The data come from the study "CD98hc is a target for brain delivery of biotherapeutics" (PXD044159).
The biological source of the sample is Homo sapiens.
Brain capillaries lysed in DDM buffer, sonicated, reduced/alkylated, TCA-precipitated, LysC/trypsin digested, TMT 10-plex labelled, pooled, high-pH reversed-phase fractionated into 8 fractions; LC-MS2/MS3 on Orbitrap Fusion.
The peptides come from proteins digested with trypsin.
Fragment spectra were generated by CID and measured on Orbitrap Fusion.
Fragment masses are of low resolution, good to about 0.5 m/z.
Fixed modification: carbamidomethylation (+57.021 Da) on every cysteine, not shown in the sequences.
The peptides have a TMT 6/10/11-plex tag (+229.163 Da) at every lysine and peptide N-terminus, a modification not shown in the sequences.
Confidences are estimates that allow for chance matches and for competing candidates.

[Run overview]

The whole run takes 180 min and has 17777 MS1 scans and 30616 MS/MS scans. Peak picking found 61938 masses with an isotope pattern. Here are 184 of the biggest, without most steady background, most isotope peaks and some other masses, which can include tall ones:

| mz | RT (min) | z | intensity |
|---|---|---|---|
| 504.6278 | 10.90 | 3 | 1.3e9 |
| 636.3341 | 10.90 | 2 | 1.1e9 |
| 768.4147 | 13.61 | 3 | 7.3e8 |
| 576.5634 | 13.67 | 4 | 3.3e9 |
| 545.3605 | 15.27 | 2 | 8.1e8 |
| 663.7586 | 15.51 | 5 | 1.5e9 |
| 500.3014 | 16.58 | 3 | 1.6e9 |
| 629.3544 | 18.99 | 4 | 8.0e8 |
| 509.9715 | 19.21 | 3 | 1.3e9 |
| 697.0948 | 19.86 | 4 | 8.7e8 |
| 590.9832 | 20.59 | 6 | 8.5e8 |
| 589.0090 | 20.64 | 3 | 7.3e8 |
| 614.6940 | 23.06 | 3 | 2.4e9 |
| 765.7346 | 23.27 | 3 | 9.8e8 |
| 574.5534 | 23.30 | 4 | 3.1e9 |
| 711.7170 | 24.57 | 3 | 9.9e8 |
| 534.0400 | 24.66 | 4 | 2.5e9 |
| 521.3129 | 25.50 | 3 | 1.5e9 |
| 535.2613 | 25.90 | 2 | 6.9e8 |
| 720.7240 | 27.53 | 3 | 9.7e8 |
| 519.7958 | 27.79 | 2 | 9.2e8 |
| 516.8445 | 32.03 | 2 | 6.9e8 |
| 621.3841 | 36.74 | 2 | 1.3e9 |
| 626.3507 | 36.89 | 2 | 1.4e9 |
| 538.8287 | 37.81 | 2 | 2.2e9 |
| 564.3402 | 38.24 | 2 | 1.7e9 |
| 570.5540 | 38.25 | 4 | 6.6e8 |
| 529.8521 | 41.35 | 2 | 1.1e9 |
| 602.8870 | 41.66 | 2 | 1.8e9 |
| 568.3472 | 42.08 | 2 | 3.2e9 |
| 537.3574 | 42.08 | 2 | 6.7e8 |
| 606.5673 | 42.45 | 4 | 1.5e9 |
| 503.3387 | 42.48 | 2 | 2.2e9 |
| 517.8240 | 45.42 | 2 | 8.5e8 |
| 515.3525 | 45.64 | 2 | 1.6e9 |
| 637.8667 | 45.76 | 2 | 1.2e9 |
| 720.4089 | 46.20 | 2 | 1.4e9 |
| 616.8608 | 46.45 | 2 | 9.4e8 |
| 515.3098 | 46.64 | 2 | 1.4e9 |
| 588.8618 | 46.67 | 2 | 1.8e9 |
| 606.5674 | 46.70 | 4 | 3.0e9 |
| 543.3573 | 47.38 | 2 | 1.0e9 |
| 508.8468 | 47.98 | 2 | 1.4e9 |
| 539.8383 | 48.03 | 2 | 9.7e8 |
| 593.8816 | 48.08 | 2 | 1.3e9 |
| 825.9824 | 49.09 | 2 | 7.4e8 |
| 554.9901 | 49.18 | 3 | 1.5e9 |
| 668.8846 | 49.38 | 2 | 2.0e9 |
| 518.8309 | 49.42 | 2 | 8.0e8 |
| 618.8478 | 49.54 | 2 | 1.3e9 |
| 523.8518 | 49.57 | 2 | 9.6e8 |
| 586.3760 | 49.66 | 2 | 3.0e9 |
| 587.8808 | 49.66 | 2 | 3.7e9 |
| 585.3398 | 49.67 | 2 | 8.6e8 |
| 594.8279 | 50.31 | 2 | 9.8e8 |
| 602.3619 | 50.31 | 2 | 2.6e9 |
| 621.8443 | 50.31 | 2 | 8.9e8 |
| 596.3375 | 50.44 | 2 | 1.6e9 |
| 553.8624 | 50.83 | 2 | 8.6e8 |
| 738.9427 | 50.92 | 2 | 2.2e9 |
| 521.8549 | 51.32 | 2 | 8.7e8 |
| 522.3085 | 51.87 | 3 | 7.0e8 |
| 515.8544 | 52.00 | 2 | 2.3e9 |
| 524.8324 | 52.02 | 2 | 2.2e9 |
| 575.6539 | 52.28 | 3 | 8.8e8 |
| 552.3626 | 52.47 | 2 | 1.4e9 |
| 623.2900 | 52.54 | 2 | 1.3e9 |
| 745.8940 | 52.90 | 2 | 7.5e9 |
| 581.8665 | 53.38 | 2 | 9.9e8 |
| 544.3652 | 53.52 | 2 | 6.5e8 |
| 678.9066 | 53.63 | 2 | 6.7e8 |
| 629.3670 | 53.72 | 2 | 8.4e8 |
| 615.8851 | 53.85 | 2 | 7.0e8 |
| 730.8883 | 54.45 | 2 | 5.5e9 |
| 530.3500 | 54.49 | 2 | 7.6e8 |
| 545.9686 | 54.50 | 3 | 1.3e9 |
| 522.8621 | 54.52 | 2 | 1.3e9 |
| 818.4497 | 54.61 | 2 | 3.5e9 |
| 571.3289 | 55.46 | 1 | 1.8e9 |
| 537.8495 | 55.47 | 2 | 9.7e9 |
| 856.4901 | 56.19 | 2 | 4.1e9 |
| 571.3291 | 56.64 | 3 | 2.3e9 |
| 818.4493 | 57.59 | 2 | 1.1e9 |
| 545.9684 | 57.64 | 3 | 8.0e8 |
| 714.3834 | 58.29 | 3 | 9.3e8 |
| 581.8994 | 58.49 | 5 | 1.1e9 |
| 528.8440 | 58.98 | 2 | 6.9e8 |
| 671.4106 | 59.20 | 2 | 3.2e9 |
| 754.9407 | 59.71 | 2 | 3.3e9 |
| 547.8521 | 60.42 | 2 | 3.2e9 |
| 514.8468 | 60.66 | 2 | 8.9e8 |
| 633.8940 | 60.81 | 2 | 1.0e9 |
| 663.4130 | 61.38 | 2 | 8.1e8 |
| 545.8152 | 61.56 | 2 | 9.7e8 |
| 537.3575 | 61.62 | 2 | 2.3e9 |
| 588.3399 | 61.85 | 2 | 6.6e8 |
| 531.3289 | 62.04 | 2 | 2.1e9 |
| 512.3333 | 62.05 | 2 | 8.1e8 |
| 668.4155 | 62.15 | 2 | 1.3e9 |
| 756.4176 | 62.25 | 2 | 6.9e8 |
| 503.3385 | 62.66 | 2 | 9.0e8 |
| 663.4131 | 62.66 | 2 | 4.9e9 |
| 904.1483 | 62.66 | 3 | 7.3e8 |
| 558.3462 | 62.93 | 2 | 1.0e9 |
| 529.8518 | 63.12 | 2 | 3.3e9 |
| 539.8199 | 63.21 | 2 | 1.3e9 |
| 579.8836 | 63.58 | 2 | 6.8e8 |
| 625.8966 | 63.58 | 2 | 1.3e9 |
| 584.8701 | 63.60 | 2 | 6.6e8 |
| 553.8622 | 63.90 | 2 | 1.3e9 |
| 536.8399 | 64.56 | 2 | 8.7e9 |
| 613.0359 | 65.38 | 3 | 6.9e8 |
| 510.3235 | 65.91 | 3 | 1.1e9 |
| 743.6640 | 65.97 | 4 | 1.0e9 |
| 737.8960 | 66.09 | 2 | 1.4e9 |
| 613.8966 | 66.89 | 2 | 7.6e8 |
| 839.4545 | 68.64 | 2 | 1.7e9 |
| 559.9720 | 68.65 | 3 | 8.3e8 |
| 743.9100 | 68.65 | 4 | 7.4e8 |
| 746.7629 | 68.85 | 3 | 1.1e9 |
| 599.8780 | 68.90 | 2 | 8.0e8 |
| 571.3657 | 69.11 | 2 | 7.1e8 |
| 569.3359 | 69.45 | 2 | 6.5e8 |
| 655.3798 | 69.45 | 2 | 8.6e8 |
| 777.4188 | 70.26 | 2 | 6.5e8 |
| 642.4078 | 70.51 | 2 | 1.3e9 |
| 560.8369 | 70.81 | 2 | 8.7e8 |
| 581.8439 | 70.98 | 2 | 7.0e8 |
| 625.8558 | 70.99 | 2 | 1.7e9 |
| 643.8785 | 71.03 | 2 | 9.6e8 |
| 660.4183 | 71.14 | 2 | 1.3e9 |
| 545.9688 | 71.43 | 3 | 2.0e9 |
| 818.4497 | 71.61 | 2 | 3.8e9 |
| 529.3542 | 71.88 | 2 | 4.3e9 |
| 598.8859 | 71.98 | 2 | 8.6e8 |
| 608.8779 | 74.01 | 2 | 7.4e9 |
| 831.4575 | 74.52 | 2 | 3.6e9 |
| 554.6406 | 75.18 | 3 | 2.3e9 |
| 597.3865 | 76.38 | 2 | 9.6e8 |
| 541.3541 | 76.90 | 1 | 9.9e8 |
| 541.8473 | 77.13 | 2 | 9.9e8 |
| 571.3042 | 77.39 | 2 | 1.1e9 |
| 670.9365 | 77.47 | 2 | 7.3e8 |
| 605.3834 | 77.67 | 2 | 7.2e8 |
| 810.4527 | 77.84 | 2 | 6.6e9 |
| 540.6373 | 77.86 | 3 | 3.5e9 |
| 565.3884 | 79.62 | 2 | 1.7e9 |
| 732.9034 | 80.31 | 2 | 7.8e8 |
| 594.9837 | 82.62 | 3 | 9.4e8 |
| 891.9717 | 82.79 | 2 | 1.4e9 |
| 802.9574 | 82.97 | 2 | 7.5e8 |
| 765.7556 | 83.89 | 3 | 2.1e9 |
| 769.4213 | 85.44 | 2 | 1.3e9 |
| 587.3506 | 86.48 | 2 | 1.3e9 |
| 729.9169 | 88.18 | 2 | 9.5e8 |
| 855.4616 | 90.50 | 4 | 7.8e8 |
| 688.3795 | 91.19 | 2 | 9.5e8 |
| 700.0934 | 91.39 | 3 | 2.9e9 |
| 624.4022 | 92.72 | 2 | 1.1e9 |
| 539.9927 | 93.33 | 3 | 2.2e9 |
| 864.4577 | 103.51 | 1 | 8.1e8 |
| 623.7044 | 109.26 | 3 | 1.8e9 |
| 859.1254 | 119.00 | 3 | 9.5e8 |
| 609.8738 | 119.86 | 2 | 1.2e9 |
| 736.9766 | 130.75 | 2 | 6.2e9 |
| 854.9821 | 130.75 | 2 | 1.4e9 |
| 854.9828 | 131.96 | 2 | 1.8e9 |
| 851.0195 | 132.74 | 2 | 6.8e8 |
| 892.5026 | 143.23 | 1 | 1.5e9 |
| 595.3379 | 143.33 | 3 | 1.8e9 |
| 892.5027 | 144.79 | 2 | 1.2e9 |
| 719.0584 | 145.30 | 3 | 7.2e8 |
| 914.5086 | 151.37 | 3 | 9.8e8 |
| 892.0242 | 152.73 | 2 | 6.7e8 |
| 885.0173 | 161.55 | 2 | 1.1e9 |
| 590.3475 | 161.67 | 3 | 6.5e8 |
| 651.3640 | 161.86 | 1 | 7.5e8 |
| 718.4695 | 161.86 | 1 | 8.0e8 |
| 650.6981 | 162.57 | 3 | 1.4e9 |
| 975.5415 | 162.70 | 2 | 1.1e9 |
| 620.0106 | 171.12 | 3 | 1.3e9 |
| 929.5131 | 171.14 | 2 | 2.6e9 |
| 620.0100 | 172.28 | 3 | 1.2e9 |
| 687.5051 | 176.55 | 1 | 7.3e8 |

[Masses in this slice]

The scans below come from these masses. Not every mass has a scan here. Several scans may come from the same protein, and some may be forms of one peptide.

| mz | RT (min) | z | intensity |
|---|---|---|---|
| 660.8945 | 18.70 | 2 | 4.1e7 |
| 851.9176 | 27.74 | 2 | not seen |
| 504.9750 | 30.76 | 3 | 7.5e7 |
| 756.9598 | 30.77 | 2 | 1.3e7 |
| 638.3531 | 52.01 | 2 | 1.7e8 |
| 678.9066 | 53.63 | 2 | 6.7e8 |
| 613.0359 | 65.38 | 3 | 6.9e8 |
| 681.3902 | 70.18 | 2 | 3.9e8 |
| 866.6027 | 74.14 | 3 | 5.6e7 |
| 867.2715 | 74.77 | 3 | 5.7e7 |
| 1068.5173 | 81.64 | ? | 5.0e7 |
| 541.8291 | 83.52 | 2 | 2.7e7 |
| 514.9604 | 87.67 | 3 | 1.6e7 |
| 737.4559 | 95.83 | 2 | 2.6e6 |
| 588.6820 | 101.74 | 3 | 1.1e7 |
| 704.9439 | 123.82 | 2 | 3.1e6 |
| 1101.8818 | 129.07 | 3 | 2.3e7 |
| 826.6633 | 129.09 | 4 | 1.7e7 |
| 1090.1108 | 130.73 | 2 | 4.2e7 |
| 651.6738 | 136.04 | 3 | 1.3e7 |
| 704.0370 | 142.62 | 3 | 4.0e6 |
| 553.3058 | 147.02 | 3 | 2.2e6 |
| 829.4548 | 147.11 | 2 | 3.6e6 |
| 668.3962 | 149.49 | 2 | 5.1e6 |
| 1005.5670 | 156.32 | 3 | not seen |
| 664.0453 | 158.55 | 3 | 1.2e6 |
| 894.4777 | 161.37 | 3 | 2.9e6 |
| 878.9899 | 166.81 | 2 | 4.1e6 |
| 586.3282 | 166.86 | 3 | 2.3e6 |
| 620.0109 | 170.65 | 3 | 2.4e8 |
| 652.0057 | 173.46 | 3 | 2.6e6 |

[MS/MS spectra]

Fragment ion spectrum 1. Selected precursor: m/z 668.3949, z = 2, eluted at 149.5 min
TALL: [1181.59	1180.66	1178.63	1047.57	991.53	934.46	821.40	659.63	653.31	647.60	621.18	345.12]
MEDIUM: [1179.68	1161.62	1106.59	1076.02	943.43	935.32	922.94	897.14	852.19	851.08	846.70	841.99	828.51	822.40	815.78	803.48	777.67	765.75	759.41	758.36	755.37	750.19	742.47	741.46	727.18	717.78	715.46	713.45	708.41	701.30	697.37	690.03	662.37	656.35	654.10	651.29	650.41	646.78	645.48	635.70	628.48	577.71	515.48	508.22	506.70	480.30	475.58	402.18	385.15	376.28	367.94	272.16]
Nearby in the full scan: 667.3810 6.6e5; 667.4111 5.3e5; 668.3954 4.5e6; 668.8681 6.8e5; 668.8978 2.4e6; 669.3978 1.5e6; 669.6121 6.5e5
Explained peaks: y2-NH3 at 272.16; b1 at 345.12; y3-NH3 at 385.15; y3 at 402.18; a2 at 480.30; b2 at 508.22; b3 at 621.18; y5 at 628.48; parent-H2O²⁺ at 659.63; y6-H2O at 697.37; b4 at 708.41; y6 at 715.46; b5-H2O at 803.48; b5 at 821.40; b5 iso1 at 822.40; y7 at 828.51; b6 at 934.46; b6 iso1 at 935.32; y8 at 991.53; b7 at 1047.57; b8 at 1161.62
Proposed peptide: DYLSLILNR
Conf.: 0.99
Other possibilities: none
Protein: Albumin (ALB, P02769, Bos taurus), a common contaminant

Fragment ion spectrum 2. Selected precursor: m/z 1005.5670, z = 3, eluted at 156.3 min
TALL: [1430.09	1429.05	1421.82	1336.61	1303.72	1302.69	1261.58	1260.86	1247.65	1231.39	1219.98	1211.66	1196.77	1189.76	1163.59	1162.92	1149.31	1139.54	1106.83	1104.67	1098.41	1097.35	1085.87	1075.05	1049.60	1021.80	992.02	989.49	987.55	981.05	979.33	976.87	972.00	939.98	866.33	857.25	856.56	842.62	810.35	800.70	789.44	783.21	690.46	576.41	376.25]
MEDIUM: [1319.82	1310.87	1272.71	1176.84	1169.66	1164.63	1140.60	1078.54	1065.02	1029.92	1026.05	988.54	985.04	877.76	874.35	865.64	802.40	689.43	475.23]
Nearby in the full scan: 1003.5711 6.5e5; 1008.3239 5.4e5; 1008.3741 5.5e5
Explained peaks: y1 at 376.25; y2 at 475.23; y3 at 576.41; y4 at 689.43; b12²⁺ at 783.21; y11²⁺ at 789.44; y5 at 802.40; b13²⁺ at 856.56; b15²⁺ at 985.04; b16²⁺ at 1049.60; b8-H2O at 1078.54; y17²⁺ at 1085.87; b17²⁺ at 1106.83; b18²⁺ at 1162.92; b19²⁺ at 1219.98; y9 at 1302.69; y9 iso1 at 1303.72; b21-H2O²⁺ at 1310.87; b21²⁺ at 1319.82; y21²⁺ at 1336.61
Proposed peptide: LSQERPGVLLNQFPCENLLTVK with an M+1 precursor
Conf.: 0.75
Other possibilities: LSQERPGVLLNQFPCEN[Deamidated]LLTVK, 0.15
Protein: Tubulin--tyrosine ligase-like protein 12 (TTLL12, Q14166)

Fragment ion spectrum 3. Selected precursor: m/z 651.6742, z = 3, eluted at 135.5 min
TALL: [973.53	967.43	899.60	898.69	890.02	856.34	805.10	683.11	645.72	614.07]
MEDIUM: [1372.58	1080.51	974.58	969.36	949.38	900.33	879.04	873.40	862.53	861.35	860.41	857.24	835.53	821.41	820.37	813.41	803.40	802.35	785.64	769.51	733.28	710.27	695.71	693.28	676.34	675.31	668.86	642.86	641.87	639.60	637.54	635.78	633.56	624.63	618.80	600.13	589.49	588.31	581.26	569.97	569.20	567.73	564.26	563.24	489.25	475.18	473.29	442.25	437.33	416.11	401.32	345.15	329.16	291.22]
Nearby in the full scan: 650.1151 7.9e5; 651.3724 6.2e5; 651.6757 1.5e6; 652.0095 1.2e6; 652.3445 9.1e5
Explained peaks: y4²⁺ at 291.22; b1 at 345.15; b2 at 416.11; y6²⁺ at 437.33; b7-H2O²⁺ at 475.18; b3 at 563.24; y8²⁺ at 567.73; y4 at 581.26; y10²⁺ at 639.60; parent-H2O³⁺ at 645.72; b4 at 676.34; y5-NH3 at 693.28; y11²⁺ at 695.71; y5 at 710.27; b5 at 733.28; y12²⁺ at 769.51; b6-H2O at 802.35; b6-H2O iso1 at 803.40; y13²⁺ at 805.10; b6 at 820.37; b6 iso1 at 821.41; y6-NH3 at 856.34; y6-NH3 iso1 at 857.24; y6 at 873.40; b13²⁺ at 890.02; b7 at 967.43; b8 at 1080.51; b10 at 1372.58
Proposed peptide: DAFLGSFLYEYSRR
Conf.: 0.99
Other possibilities: none
Protein: Albumin (ALB, P02769, Bos taurus), a common contaminant

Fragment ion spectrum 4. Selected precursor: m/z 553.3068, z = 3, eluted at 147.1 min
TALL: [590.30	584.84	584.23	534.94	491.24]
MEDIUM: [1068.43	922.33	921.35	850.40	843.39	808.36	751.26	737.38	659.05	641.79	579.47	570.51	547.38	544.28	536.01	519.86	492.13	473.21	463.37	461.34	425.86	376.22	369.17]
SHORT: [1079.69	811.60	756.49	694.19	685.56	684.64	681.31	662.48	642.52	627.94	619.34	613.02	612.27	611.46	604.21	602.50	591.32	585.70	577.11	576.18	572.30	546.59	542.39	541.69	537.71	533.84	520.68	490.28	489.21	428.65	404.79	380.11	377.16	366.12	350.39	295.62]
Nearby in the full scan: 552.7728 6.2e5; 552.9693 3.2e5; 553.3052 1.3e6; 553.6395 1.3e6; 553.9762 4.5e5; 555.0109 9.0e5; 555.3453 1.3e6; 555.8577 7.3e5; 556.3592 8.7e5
Explained peaks: y1 at 376.22; y1 iso1 at 377.16; y5²⁺ at 404.79; b6²⁺ at 461.34; b2 at 490.28; y2 at 491.24; y2 iso1 at 492.13; b7²⁺ at 534.94; parent-H2O³⁺ at 547.38; y3-H2O at 572.30; b8²⁺ at 584.23; y8²⁺ at 584.84; y3 at 590.30; y3 iso1 at 591.32; b3 at 604.21; b9²⁺ at 641.79; y4 at 737.38; b4 at 751.26; y5 at 808.36; b5 at 850.40; b6 at 921.35; b6 iso1 at 922.33; b7 at 1068.43
Proposed peptide: MENFVAFVDK
Conf.: 0.99
Other possibilities: none
Protein: Albumin (ALB, P02769, Bos taurus), a common contaminant

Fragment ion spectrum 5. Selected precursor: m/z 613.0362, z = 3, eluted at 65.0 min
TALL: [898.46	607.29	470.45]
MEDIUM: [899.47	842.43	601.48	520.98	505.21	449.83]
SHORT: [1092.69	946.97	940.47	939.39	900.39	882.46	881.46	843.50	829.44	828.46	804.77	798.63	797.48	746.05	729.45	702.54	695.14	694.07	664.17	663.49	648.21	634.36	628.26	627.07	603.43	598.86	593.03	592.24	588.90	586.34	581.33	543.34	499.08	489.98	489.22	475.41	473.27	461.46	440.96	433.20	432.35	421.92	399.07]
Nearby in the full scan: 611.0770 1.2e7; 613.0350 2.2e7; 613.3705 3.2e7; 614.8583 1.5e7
Explained peaks: none
Proposed peptide: no peptide assigned

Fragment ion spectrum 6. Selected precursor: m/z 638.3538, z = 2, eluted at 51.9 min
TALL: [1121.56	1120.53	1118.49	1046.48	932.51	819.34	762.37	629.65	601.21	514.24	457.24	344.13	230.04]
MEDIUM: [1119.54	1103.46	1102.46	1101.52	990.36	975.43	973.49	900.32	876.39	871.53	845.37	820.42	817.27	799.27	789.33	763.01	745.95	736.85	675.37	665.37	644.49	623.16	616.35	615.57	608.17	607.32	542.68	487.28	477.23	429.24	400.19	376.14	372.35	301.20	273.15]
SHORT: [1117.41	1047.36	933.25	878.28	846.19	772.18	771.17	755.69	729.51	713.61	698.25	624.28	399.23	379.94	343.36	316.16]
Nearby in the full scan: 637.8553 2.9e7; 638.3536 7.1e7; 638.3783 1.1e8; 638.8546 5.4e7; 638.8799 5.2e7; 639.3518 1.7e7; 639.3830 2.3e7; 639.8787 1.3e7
Explained peaks: a1 at 273.15; b1 at 301.20; a2 at 372.35; b2 at 400.19; b3 at 487.28; b4 at 601.21; parent-H2O²⁺ at 629.65; y5 at 675.37; b5 at 698.25; y6 at 789.33; b6 at 845.37; b6 iso1 at 846.19; y7 at 876.39; b7 at 973.49; y8 at 975.43; b8 at 1101.52; b8 iso1 at 1102.46
Proposed peptide: AVSNPFQQR
Conf.: 0.99
Other possibilities: none
Protein: Protein tweety homolog 1 (TTYH1, Q9H313)

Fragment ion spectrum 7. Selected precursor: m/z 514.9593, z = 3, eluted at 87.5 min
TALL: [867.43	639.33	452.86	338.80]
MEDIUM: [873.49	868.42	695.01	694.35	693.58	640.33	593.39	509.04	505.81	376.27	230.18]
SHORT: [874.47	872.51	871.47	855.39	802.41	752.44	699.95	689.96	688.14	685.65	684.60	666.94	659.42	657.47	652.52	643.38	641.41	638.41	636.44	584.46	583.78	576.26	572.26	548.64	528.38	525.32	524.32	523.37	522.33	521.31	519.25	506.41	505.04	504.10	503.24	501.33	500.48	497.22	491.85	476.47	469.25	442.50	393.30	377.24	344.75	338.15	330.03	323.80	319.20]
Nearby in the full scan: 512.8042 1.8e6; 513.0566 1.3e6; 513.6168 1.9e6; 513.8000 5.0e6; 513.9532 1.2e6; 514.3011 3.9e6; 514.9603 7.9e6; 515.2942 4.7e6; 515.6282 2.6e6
Explained peaks: y4²⁺ at 338.80; y1 at 376.27; y6²⁺ at 452.86; b7-H2O²⁺ at 497.22; parent-H2O³⁺ at 509.04; b3 at 639.33; b3 iso1 at 640.33; b4 at 752.44; b5 at 867.43; b5 iso1 at 868.42
Proposed peptide: FFDIDSGRK
Conf.: 0.99
Other possibilities: none
Protein: Plasma membrane calcium-transporting ATPase 4 (ATP2B4, P23634)

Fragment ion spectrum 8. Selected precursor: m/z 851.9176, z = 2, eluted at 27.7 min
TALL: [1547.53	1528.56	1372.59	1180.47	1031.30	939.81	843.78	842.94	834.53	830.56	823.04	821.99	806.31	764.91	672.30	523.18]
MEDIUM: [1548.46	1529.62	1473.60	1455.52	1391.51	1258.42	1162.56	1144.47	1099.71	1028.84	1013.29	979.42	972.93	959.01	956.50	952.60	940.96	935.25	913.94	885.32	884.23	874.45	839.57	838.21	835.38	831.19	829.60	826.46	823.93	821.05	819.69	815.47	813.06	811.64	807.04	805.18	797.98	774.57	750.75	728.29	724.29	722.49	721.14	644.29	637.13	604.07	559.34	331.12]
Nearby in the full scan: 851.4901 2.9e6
Explained peaks: b1 at 331.12; y4 at 523.18; b3 at 559.34; y5 at 637.13; a4 at 644.29; b4 at 672.30; y6 at 724.29; b11²⁺ at 764.91; parent-H2O²⁺ at 842.94; y7 at 884.23; y7 iso1 at 885.32; b6 at 979.42; y8-H2O at 1013.29; y8 at 1031.30; y9 at 1144.47; b8-H2O at 1162.56; b8 at 1180.47; y10 at 1258.42; y11 at 1372.59; b10 at 1391.51; b11 at 1528.56; b11 iso1 at 1529.62
Proposed peptide: TNNIFCSNPNHR
Conf.: 0.99
Other possibilities: none
Protein: Protein PML (PML, P29590)

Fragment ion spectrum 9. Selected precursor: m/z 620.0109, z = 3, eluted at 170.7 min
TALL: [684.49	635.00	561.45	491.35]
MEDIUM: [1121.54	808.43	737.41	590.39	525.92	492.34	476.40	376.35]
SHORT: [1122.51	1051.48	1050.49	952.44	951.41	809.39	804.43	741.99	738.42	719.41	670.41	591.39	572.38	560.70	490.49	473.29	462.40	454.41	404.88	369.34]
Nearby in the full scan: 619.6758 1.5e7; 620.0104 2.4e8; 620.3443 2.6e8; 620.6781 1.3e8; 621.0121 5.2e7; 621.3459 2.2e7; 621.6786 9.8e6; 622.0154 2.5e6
Compared with scan 4, the neutral mass is about 200.11 Da heavier. The peaks in common include that scan's y1, y2, y3, y4, y5 and y5²⁺. Shifted by that mass, divided by the ion's charge: scan 4's b3 to 804.43 (b5 here), b4 to 951.41 (b6 here), b5 to 1050.49 (b7 here), b6 to 1121.54 (b8 here), b6²⁺ to 561.45 (b8²⁺ here).
Explained peaks: y4²⁺ at 369.34; y1 at 376.35; y5²⁺ at 404.88; y2-H2O at 473.29; b6²⁺ at 476.40; y2 at 491.35; y2 iso1 at 492.34; b7²⁺ at 525.92; b8²⁺ at 561.45; y3 at 590.39; y3 iso1 at 591.39; b9²⁺ at 635.00; b10²⁺ at 684.49; y4 at 737.41; y4 iso1 at 738.42; b11²⁺ at 741.99; b5 at 804.43; y5 at 808.43; y5 iso1 at 809.39; b6 at 951.41; b6 iso1 at 952.44; b7 at 1050.49; b7 iso1 at 1051.48; b8 at 1121.54; b8 iso1 at 1122.51
Proposed peptide: TVMENFVAFVDK
Conf.: 0.99
Other possibilities: none
Protein: Albumin (ALB, P02769, Bos taurus), a common contaminant

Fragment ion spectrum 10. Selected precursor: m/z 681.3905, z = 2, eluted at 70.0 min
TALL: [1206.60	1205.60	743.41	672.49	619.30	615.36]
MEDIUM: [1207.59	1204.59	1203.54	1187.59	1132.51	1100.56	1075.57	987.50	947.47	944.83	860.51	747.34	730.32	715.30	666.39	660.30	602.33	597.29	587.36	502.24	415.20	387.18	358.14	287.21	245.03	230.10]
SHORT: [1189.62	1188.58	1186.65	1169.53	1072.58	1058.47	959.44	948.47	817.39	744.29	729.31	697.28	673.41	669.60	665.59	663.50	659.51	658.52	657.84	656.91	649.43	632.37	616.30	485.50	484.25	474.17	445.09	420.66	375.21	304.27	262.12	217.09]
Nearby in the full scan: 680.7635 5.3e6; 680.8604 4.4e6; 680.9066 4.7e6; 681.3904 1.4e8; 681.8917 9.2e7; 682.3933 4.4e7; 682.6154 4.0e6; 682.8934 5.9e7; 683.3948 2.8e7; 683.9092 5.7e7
Explained peaks: y2-NH3 at 245.03; y2 at 262.12; b1 at 287.21; y3-NH3 at 358.14; y3 at 375.21; a2 at 387.18; b2 at 415.20; b3-H2O at 484.25; b3 at 502.24; a4 at 587.36; b4-H2O at 597.29; y5-NH3 at 602.33; b4 at 615.36; b4 iso1 at 616.30; y5 at 619.30; parent-H2O²⁺ at 672.49; y6-H2O at 729.31; y6-NH3 at 730.32; b5 at 743.41; b5 iso1 at 744.29; y6 at 747.34; y7 at 860.51; y8 at 947.47; y8 iso1 at 948.47; b7 at 987.50; y9-NH3 at 1058.47; a8 at 1072.58; y9 at 1075.57; b8 at 1100.56; b9-H2O at 1169.53; b9 at 1187.59; b9 iso1 at 1188.58
Proposed peptide: GQSIQPFISR
Conf.: 0.99
Other possibilities: none
Protein: Collagen alpha-5(IV) chain (COL4A5, P29400)

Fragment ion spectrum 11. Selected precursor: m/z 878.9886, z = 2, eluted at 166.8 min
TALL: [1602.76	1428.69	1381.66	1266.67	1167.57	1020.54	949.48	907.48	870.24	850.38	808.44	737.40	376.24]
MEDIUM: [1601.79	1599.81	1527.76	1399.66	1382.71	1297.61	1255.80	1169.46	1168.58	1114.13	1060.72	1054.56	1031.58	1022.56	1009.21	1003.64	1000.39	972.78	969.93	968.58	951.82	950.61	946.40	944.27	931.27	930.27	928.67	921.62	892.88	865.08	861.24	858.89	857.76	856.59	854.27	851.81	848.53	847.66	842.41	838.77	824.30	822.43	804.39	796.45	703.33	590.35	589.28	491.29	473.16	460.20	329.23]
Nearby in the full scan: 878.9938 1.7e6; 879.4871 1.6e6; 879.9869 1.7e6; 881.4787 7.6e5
Against scan 4, the neutral mass is about 99.06 Da heavier. Shared peaks include scan 4's y1, y2, y3, y4 and y5. Moved by the same mass: scan 4's b2 to 589.28 (b3 here), b3 to 703.33 (b4 here), b4 to 850.38 (b5 here), b5 to 949.48 (b6 here), b6 to 1020.54 (b7 here).
Explained peaks: b1 at 329.23; y1 at 376.24; b2 at 460.20; y2-H2O at 473.16; y2 at 491.29; b3 at 589.28; y3 at 590.35; b4 at 703.33; y4 at 737.40; y5 at 808.44; a5 at 822.43; b5 at 850.38; parent-H2O²⁺ at 870.24; y6 at 907.48; a6 at 921.62; b6 at 949.48; b6 iso1 at 950.61; b7 at 1020.54; y7 at 1054.56; b8 at 1167.57; y8 at 1168.58; y8 iso1 at 1169.46; b9 at 1266.67; y9 at 1297.61; b10 at 1381.66; b10 iso1 at 1382.71; y10 at 1428.69
Proposed peptide: VMENFVAFVDK
Conf.: 0.99
Other possibilities: none
Protein: Albumin (ALB, P02769, Bos taurus), a common contaminant

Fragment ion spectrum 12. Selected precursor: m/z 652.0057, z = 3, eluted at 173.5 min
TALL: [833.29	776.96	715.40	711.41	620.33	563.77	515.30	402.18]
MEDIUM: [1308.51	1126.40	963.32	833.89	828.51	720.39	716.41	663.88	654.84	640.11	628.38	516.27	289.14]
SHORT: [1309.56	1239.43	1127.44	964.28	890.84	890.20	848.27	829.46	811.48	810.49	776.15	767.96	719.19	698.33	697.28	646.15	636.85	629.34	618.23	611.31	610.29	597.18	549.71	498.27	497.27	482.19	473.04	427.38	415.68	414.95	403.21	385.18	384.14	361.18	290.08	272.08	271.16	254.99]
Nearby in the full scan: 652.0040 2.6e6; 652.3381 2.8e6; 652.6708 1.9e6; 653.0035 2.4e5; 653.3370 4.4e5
Compared with scan 1, the neutral mass is about 618.22 Da heavier. Shared peaks include scan 1's y3, y5, y6 and y7. Shifted by that mass: scan 1's b1 to 963.32 (b6 here), b2 to 1126.40 (b7 here).
Explained peaks: y2-NH3 at 272.08; y2 at 289.14; b1 at 361.18; y3-H2O at 384.14; y3-NH3 at 385.18; y3 at 402.18; y3 iso1 at 403.21; b6²⁺ at 482.19; y4-H2O at 497.27; y4-NH3 at 498.27; y4 at 515.30; y4 iso1 at 516.27; b7²⁺ at 563.77; b3 at 618.23; b8²⁺ at 620.33; y5 at 628.38; y5 iso1 at 629.34; parent-H2O³⁺ at 646.15; b9-H2O²⁺ at 654.84; b9²⁺ at 663.88; y6-NH3 at 698.33; b10-H2O²⁺ at 711.41; y6 at 715.40; y6 iso1 at 716.41; b10²⁺ at 720.39; b11-H2O²⁺ at 767.96; b11²⁺ at 776.96; y7 at 828.51; y7 iso1 at 829.46; b12²⁺ at 833.29; b5 at 848.27; b6 at 963.32; b6 iso1 at 964.28; b7 at 1126.40; b7 iso1 at 1127.44; b9-H2O at 1308.51; b9-H2O iso1 at 1309.56
Proposed peptide: MPCTEDYLSLILNR
Conf.: 0.99
Other possibilities: none
Protein: Albumin (ALB, P02769, Bos taurus), a common contaminant

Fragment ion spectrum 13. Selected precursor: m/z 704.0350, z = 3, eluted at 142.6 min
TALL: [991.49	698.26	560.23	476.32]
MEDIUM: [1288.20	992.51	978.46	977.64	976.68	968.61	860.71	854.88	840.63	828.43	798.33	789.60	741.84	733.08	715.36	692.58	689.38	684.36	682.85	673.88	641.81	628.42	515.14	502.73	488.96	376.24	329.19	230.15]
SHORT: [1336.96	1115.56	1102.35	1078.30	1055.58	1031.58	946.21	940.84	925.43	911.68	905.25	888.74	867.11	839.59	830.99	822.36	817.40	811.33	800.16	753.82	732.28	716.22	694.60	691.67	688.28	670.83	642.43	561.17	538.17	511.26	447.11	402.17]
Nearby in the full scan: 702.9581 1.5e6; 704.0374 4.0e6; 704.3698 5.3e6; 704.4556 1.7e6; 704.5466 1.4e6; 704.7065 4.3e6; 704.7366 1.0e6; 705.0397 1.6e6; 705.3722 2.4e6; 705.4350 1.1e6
Compared with scan 12, this peptide measures about 156.09 Da heavier. Recurring here: scan 12's y3, y4, y5, y6 and y7. Shifted by that mass, divided by the ion's charge: scan 12's b6²⁺ to 560.23 (b7²⁺ here), b7²⁺ to 641.81 (b8²⁺ here), b9²⁺ to 741.84 (b10²⁺ here), b10²⁺ to 798.33 (b11²⁺ here), b11²⁺ to 854.88 (b12²⁺ here).
Explained peaks: y3 at 402.17; b6²⁺ at 502.73; y4 at 515.14; b7²⁺ at 560.23; y5 at 628.42; b8²⁺ at 641.81; y6 at 715.36; y6 iso1 at 716.22; b10²⁺ at 741.84; b11²⁺ at 798.33; y7 at 828.43; b12²⁺ at 854.88; b13²⁺ at 911.68; b14²⁺ at 968.61; y8 at 991.49; y8 iso1 at 992.51
Proposed peptide: RMPCTEDYLSLILNR
Conf.: 0.99
Other possibilities: none
Protein: Albumin (ALB, P02769, Bos taurus), a common contaminant

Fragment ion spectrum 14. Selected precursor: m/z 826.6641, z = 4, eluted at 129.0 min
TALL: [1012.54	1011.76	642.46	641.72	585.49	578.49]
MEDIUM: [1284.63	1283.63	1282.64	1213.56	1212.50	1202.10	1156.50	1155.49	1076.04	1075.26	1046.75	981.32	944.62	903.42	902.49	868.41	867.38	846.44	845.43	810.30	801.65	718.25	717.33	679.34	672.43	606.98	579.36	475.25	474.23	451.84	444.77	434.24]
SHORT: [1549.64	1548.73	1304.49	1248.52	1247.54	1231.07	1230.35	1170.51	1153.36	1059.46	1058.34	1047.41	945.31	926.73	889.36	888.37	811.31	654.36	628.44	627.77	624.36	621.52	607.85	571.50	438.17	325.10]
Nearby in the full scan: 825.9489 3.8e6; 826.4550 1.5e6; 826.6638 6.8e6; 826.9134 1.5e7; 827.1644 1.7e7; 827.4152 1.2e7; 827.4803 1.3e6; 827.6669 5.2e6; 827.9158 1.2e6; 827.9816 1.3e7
Explained peaks: b2 at 434.24; y8²⁺ at 444.77; y4 at 474.23; y4 iso1 at 475.25; y11²⁺ at 578.49; b10²⁺ at 585.49; y12²⁺ at 606.98; b11²⁺ at 641.72; y13²⁺ at 672.43; b5 at 717.33; b5 iso1 at 718.25; b6 at 845.43; b6 iso1 at 846.44; y8 at 888.37; b7 at 902.49; b7 iso1 at 903.42; y9 at 945.31; b19²⁺ at 981.32; y21²⁺ at 1011.76; y10 at 1058.34; y10 iso1 at 1059.46; b21²⁺ at 1075.26; y11 at 1155.49; y12 at 1212.50; y12 iso1 at 1213.56; b11 at 1282.64; b11 iso1 at 1283.63; b14 at 1549.64
Proposed peptide: GFP[Oxidation]GIQGPP[Oxidation]GLP[Oxidation]GPP[Oxidation]GAAVMGPP[Oxidation]GP[Oxidation]PGFP[Oxidation]GER
Conf.: 0.30
Other possibilities: GFP[Oxidation]GIQGPP[Oxidation]GLP[Oxidation]GPPGAAVM[Oxidation]GPP[Oxidation]GPP[Oxidation]GFP[Oxidation]GER, 0.05
Positional isomers that this scan does not fully resolve.
Protein: Collagen alpha-5(IV) chain (COL4A5, P29400), if the peptide is right

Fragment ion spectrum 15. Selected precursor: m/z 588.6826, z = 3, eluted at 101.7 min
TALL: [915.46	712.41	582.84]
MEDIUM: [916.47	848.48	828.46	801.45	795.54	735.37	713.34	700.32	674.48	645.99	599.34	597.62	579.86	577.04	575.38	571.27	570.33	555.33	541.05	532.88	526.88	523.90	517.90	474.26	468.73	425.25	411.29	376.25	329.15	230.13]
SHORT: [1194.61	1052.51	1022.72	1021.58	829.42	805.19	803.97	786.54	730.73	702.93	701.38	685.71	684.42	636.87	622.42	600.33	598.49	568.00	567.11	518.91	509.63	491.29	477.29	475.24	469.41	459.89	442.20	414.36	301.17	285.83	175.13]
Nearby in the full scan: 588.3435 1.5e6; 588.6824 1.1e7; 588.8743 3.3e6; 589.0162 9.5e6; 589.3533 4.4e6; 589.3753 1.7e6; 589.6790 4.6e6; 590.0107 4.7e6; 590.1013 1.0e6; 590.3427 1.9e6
Explained peaks: y1 at 175.13; b1 at 301.17; b2 at 414.36; b6²⁺ at 425.25; b7²⁺ at 468.73; y4 at 474.26; y4 iso1 at 475.24; y9-H2O²⁺ at 517.90; b8-H2O²⁺ at 523.90; y9²⁺ at 526.88; b8²⁺ at 532.88; y5-NH3 at 570.33; y5-NH3 iso1 at 571.27; parent-H2O³⁺ at 582.84; b4 at 599.34; b4 iso1 at 600.33; b10-H2O²⁺ at 636.87; b10²⁺ at 645.99; b11²⁺ at 674.48; a5 at 684.42; y6 at 700.32; y6 iso1 at 701.38; b5 at 712.41; b5 iso1 at 713.34; b13²⁺ at 795.54; y7 at 828.46; y7 iso1 at 829.42; y8 at 915.46; y8 iso1 at 916.47; y9 at 1052.51
Proposed peptide: ALANIHSQLLGLER
Conf.: 0.99
Other possibilities: none
Protein: Protein tweety homolog 1 (TTYH1, Q9H313)

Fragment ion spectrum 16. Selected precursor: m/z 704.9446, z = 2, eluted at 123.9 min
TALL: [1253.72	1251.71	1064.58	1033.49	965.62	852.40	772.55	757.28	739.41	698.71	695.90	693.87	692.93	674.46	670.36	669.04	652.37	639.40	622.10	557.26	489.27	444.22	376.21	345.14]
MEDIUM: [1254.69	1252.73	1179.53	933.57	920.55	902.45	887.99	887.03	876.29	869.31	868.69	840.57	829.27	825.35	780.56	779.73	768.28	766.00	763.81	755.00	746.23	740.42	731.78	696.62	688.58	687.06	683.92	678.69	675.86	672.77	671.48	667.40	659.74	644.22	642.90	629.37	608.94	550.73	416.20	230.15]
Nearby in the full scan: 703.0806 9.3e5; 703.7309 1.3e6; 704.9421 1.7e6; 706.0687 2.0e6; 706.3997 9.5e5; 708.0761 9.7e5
Explained peaks: y1 at 376.21; a2 at 416.20; b2 at 444.22; y2 at 489.27; b4 at 670.36; b4 iso1 at 671.48; parent-H2O²⁺ at 695.90; y4 at 739.41; y4 iso1 at 740.42; b6-H2O at 902.45; b6 at 920.55; y6 at 965.62; b7 at 1033.49
Proposed peptide: LTPEHLIK
Conf.: 0.60
Other possibilities: none
Protein: E1A-binding protein p400 (EP400, Q96L91), if the peptide is right

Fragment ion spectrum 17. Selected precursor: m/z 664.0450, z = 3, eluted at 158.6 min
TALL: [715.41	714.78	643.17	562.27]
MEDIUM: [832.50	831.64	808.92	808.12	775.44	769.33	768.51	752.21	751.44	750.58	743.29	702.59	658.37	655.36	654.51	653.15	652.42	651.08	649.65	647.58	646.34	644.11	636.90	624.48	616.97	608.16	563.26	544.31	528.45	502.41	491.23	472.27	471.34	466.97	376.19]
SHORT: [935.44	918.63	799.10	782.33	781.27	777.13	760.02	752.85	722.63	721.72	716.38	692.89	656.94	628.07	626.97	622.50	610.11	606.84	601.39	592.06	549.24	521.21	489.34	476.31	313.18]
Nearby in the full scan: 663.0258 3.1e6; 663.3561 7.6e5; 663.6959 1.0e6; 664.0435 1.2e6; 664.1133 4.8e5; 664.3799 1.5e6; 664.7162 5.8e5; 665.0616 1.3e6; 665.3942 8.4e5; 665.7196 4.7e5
Explained peaks: y1 at 376.19; b3 at 471.34; b3 iso1 at 472.27; y2 at 491.23; b9²⁺ at 528.45; y3-H2O at 544.31; y3 at 562.27; y3 iso1 at 563.26; y10²⁺ at 655.36; parent-H2O³⁺ at 658.37; b12²⁺ at 714.78; b13²⁺ at 750.58; y5 at 775.44; b14²⁺ at 808.12; y6 at 935.44
Proposed peptide: AAVPLGGFLCNVADK
Conf.: 0.99
Other possibilities: none
Protein: FAST kinase domain-containing protein 5, mitochondrial (FASTKD5, Q7L8L6)

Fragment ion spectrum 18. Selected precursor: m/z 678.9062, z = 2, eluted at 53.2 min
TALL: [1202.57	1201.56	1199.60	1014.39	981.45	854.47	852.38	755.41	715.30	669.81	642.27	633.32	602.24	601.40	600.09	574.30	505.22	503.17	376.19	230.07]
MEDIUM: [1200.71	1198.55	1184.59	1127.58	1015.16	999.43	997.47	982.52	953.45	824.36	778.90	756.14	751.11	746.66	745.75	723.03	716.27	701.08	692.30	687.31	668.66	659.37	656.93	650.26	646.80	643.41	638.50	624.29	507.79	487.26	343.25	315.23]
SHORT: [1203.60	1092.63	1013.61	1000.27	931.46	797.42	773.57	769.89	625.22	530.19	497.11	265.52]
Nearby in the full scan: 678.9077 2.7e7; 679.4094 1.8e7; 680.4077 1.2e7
Explained peaks: a1 at 315.23; b1 at 343.25; y1 at 376.19; y2-H2O at 487.26; b2 at 503.17; y2 at 505.22; y6²⁺ at 507.79; a3 at 574.30; b3 at 602.24; y3-H2O at 624.29; y3 at 642.27; y3 iso1 at 643.41; parent-H2O²⁺ at 669.81; a4 at 687.31; b4 at 715.30; b4 iso1 at 716.27; y4 at 755.41; b5 at 852.38; y5 at 854.47; a6 at 953.45; b6 at 981.45; b6 iso1 at 982.52; y6-NH3 at 997.47; y6 at 1014.39
Proposed peptide: LCVLHEK
Conf.: 0.99
Other possibilities: none
Protein: Albumin (ALB, P02769, Bos taurus), a common contaminant

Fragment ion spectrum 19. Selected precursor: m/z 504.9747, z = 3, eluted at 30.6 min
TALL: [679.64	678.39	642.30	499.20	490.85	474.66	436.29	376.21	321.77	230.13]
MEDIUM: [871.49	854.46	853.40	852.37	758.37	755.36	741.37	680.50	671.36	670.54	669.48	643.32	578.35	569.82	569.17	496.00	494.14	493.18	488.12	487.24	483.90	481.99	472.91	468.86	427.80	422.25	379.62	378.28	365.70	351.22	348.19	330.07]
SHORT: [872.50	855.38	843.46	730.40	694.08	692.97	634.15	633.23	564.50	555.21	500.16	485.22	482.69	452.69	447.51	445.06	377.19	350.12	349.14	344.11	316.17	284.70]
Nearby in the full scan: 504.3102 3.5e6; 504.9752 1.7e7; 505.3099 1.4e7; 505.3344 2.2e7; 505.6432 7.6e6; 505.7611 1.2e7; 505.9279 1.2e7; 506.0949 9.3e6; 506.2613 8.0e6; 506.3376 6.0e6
Relative to scan 18, this peptide measures about 156.10 Da heavier. The peaks in common include that scan's y1, y3, y4 and y5. Shifted by that mass: scan 18's b3 to 758.37 (b4 here), b4 to 871.49 (b5 here).
Explained peaks: y3²⁺ at 321.77; b3²⁺ at 330.07; y1 at 376.21; y1 iso1 at 377.19; y4²⁺ at 378.28; b4²⁺ at 379.62; b5²⁺ at 436.29; y2-H2O at 487.24; y2-H2O iso1 at 488.12; b7²⁺ at 569.17; y3 at 642.30; y3 iso1 at 643.32; b4-NH3 at 741.37; y4 at 755.36; b4 at 758.37; y5 at 854.46; y5 iso1 at 855.38; b5 at 871.49; b5 iso1 at 872.50
Proposed peptide: RLCVLHEK
Conf.: 0.99
Other possibilities: none
Protein: Albumin (ALB, P02769, Bos taurus), a common contaminant

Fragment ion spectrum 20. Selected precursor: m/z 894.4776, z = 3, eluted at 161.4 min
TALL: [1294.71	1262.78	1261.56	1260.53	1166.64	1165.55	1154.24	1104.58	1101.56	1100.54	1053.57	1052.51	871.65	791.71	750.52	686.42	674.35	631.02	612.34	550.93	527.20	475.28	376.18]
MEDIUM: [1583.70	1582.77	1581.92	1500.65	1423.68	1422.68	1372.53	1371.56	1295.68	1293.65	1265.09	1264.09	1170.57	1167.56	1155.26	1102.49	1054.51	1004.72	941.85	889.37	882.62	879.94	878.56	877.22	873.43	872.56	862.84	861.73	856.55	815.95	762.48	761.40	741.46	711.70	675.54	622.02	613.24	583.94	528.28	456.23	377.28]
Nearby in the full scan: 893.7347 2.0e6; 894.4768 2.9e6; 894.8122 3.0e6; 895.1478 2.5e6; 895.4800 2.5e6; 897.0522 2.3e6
Explained peaks: y1 at 376.18; y1 iso1 at 377.28; b2 at 456.23; y2 at 475.28; b3 at 527.20; b3 iso1 at 528.28; y7²⁺ at 550.93; y3 at 612.34; y8²⁺ at 631.02; b4 at 674.35; b4 iso1 at 675.54; y4 at 741.46; b5 at 761.40; b11²⁺ at 791.71; b6 at 889.37; y14²⁺ at 1004.72; b7 at 1052.51; b7 iso1 at 1053.57; y7 at 1100.54; y7 iso1 at 1101.56; b8 at 1165.55; y17²⁺ at 1170.57; y8 at 1260.53; b9 at 1293.65; y9-NH3 at 1371.56
Proposed peptide: LIAFSQYLQQCPFDEHVK
Conf.: 0.99
Other possibilities: none
Protein: Albumin (ALB, P02769, Bos taurus), a common contaminant

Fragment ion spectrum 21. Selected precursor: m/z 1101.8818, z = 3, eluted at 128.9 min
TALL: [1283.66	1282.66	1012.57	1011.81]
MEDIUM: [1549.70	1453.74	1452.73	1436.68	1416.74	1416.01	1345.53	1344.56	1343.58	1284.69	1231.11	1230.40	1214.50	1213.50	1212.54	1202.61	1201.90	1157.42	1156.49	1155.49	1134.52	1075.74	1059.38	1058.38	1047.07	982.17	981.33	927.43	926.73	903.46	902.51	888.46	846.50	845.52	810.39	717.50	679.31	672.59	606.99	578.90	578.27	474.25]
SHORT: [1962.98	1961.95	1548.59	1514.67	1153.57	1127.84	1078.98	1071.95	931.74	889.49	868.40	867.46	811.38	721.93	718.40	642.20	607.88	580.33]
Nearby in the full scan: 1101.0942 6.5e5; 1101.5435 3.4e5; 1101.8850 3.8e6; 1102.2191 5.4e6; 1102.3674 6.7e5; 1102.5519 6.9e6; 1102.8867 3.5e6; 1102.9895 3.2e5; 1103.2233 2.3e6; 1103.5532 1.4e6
Explained peaks: y4 at 474.25; y11²⁺ at 578.27; y12²⁺ at 606.99; y13²⁺ at 672.59; b5 at 717.50; y14²⁺ at 721.93; b6 at 845.52; b6 iso1 at 846.50; y8 at 888.46; y8 iso1 at 889.49; b7 at 902.51; b7 iso1 at 903.46; y9-H2O at 927.43; b18²⁺ at 931.74; b19²⁺ at 981.33; y21²⁺ at 1011.81; y10 at 1058.38; y10 iso1 at 1059.38; y11 at 1155.49; y25²⁺ at 1201.90; y12 at 1212.54; y12 iso1 at 1213.50; y26²⁺ at 1230.40; b11 at 1282.66; b11 iso1 at 1283.66; y13 at 1343.58; y13 iso1 at 1344.56; b13 at 1436.68; b14 at 1549.70
Proposed peptide: GFP[Oxidation]GIQGP[Oxidation]PGLPGP[Oxidation]P[Oxidation]GAAVMGPP[Oxidation]GPP[Oxidation]GFP[Oxidation]GER
Conf.: 0.40
Other possibilities: none
Protein: Collagen alpha-5(IV) chain (COL4A5, P29400), if the peptide is right

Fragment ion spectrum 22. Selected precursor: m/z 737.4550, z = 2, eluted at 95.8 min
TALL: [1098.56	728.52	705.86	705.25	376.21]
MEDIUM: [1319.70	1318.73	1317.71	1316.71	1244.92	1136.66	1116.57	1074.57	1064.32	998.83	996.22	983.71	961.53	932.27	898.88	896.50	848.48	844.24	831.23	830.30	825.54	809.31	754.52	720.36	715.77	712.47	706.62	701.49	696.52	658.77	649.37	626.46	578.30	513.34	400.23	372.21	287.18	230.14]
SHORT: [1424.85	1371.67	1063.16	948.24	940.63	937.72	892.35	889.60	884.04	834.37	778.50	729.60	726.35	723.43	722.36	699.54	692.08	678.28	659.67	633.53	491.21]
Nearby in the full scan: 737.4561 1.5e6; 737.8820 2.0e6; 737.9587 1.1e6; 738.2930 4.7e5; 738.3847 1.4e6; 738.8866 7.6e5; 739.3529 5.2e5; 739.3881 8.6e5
Explained peaks: b1 at 287.18; a2 at 372.21; y1 at 376.21; b2 at 400.23; y2 at 491.21; b3 at 513.34; y3 at 578.30; b4 at 626.46; y4 at 649.37; y5 at 720.36; parent-H2O²⁺ at 728.52; b5 at 754.52; b6 at 825.54; y6 at 848.48; b7 at 896.50; y7 at 961.53; b8 at 983.71; y8 at 1074.57; b9 at 1098.56
Proposed peptide: GILLQAASDK
Conf.: 0.99
Other possibilities: none
Protein: Kinesin-like protein KIF1A (KIF1A, Q12756)

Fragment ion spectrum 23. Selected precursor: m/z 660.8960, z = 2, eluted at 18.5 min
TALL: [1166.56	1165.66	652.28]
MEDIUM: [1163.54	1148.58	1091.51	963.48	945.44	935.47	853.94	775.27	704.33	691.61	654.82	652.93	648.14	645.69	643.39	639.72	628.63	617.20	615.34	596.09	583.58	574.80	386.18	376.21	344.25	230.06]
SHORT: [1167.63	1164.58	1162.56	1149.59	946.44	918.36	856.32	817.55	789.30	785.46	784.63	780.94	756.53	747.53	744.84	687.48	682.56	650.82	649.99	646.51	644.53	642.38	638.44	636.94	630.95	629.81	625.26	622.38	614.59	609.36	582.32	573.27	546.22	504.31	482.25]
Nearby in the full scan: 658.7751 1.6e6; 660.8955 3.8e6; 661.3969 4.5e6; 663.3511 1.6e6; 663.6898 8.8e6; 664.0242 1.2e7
Explained peaks: y1 at 376.21; b1 at 386.18; y3 at 504.31; b4 at 704.33; b6-H2O at 856.32; y7-NH3 at 918.36; y7 at 935.47; b7 at 945.44; b7 iso1 at 946.44
Proposed peptide: RTGCIGAK
Conf.: 0.50
Other possibilities: RCASIQK, 0.05
The evidence is split between these peptides.

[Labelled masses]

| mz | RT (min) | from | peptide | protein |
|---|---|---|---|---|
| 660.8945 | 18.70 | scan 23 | RTGCIGAK (uncertain) | - |
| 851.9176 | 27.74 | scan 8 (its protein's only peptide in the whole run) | TNNIFCSNPNHR | PML (rests on one peptide) |
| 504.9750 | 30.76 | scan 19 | RLCVLHEK | ALB of Bos taurus, a contaminant |
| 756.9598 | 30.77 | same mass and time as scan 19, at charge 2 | RLCVLHEK | ALB of Bos taurus, a contaminant |
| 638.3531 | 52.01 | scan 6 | AVSNPFQQR | TTYH1 |
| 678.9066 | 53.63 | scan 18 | LCVLHEK | ALB of Bos taurus, a contaminant |
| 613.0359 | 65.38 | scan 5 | unlabelled | - |
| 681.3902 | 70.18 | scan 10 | GQSIQPFISR | COL4A5 |
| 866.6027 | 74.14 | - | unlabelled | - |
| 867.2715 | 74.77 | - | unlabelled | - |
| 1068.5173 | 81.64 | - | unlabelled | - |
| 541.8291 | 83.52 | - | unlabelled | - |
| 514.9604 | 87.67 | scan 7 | FFDIDSGRK | ATP2B4 |
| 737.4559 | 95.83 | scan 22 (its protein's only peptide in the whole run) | GILLQAASDK | KIF1A (rests on one peptide) |
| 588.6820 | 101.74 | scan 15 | ALANIHSQLLGLER | TTYH1 |
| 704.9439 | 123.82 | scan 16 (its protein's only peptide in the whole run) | LTPEHLIK (uncertain) | EP400, if the peptide is right (rests on one peptide) |
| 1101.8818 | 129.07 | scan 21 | GFP[Oxidation]GIQGP[Oxidation]PGLPGP[Oxidation]P[Oxidation]GAAVMGPP[Oxidation]GPP[Oxidation]GFP[Oxidation]GER (only a guess) | COL4A5, if the peptide is right |
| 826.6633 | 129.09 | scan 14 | GFP[Oxidation]GIQGPP[Oxidation]GLP[Oxidation]GPP[Oxidation]GAAVMGPP[Oxidation]GP[Oxidation]PGFP[Oxidation]GER (only a guess) | COL4A5, if the peptide is right |
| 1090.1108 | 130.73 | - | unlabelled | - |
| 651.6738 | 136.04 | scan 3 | DAFLGSFLYEYSRR | ALB of Bos taurus, a contaminant |
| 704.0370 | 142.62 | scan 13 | RMPCTEDYLSLILNR | ALB of Bos taurus, a contaminant |
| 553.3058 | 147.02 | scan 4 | MENFVAFVDK | ALB of Bos taurus, a contaminant |
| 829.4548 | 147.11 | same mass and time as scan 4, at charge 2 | MENFVAFVDK | ALB of Bos taurus, a contaminant |
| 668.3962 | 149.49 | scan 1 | DYLSLILNR | ALB of Bos taurus, a contaminant |
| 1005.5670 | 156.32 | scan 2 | LSQERPGVLLNQFPCENLLTVK with an M+1 precursor (modification uncertain) | TTLL12 |
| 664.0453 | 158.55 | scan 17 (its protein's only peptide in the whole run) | AAVPLGGFLCNVADK | FASTKD5 (rests on one peptide) |
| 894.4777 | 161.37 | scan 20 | LIAFSQYLQQCPFDEHVK | ALB of Bos taurus, a contaminant |
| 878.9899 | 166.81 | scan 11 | VMENFVAFVDK | ALB of Bos taurus, a contaminant |
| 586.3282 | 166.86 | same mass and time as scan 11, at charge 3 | VMENFVAFVDK | ALB of Bos taurus, a contaminant |
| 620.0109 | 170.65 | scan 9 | TVMENFVAFVDK | ALB of Bos taurus, a contaminant |
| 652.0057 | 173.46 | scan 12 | MPCTEDYLSLILNR | ALB of Bos taurus, a contaminant |

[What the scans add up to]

- Scans 1, 3, 4, 9, 11, 12, 13, 18, 19 and 20: 10 peptides of Albumin (ALB, P02769, Bos taurus), a common contaminant. These scans cover residues 48-65, 347-360, 468-489 and 569-580 of its 607 residues.
- Scans 6 and 15: 2 peptides of Protein tweety homolog 1 (TTYH1, Q9H313). These scans cover residues 306-314 and 321-334 of its 450 residues.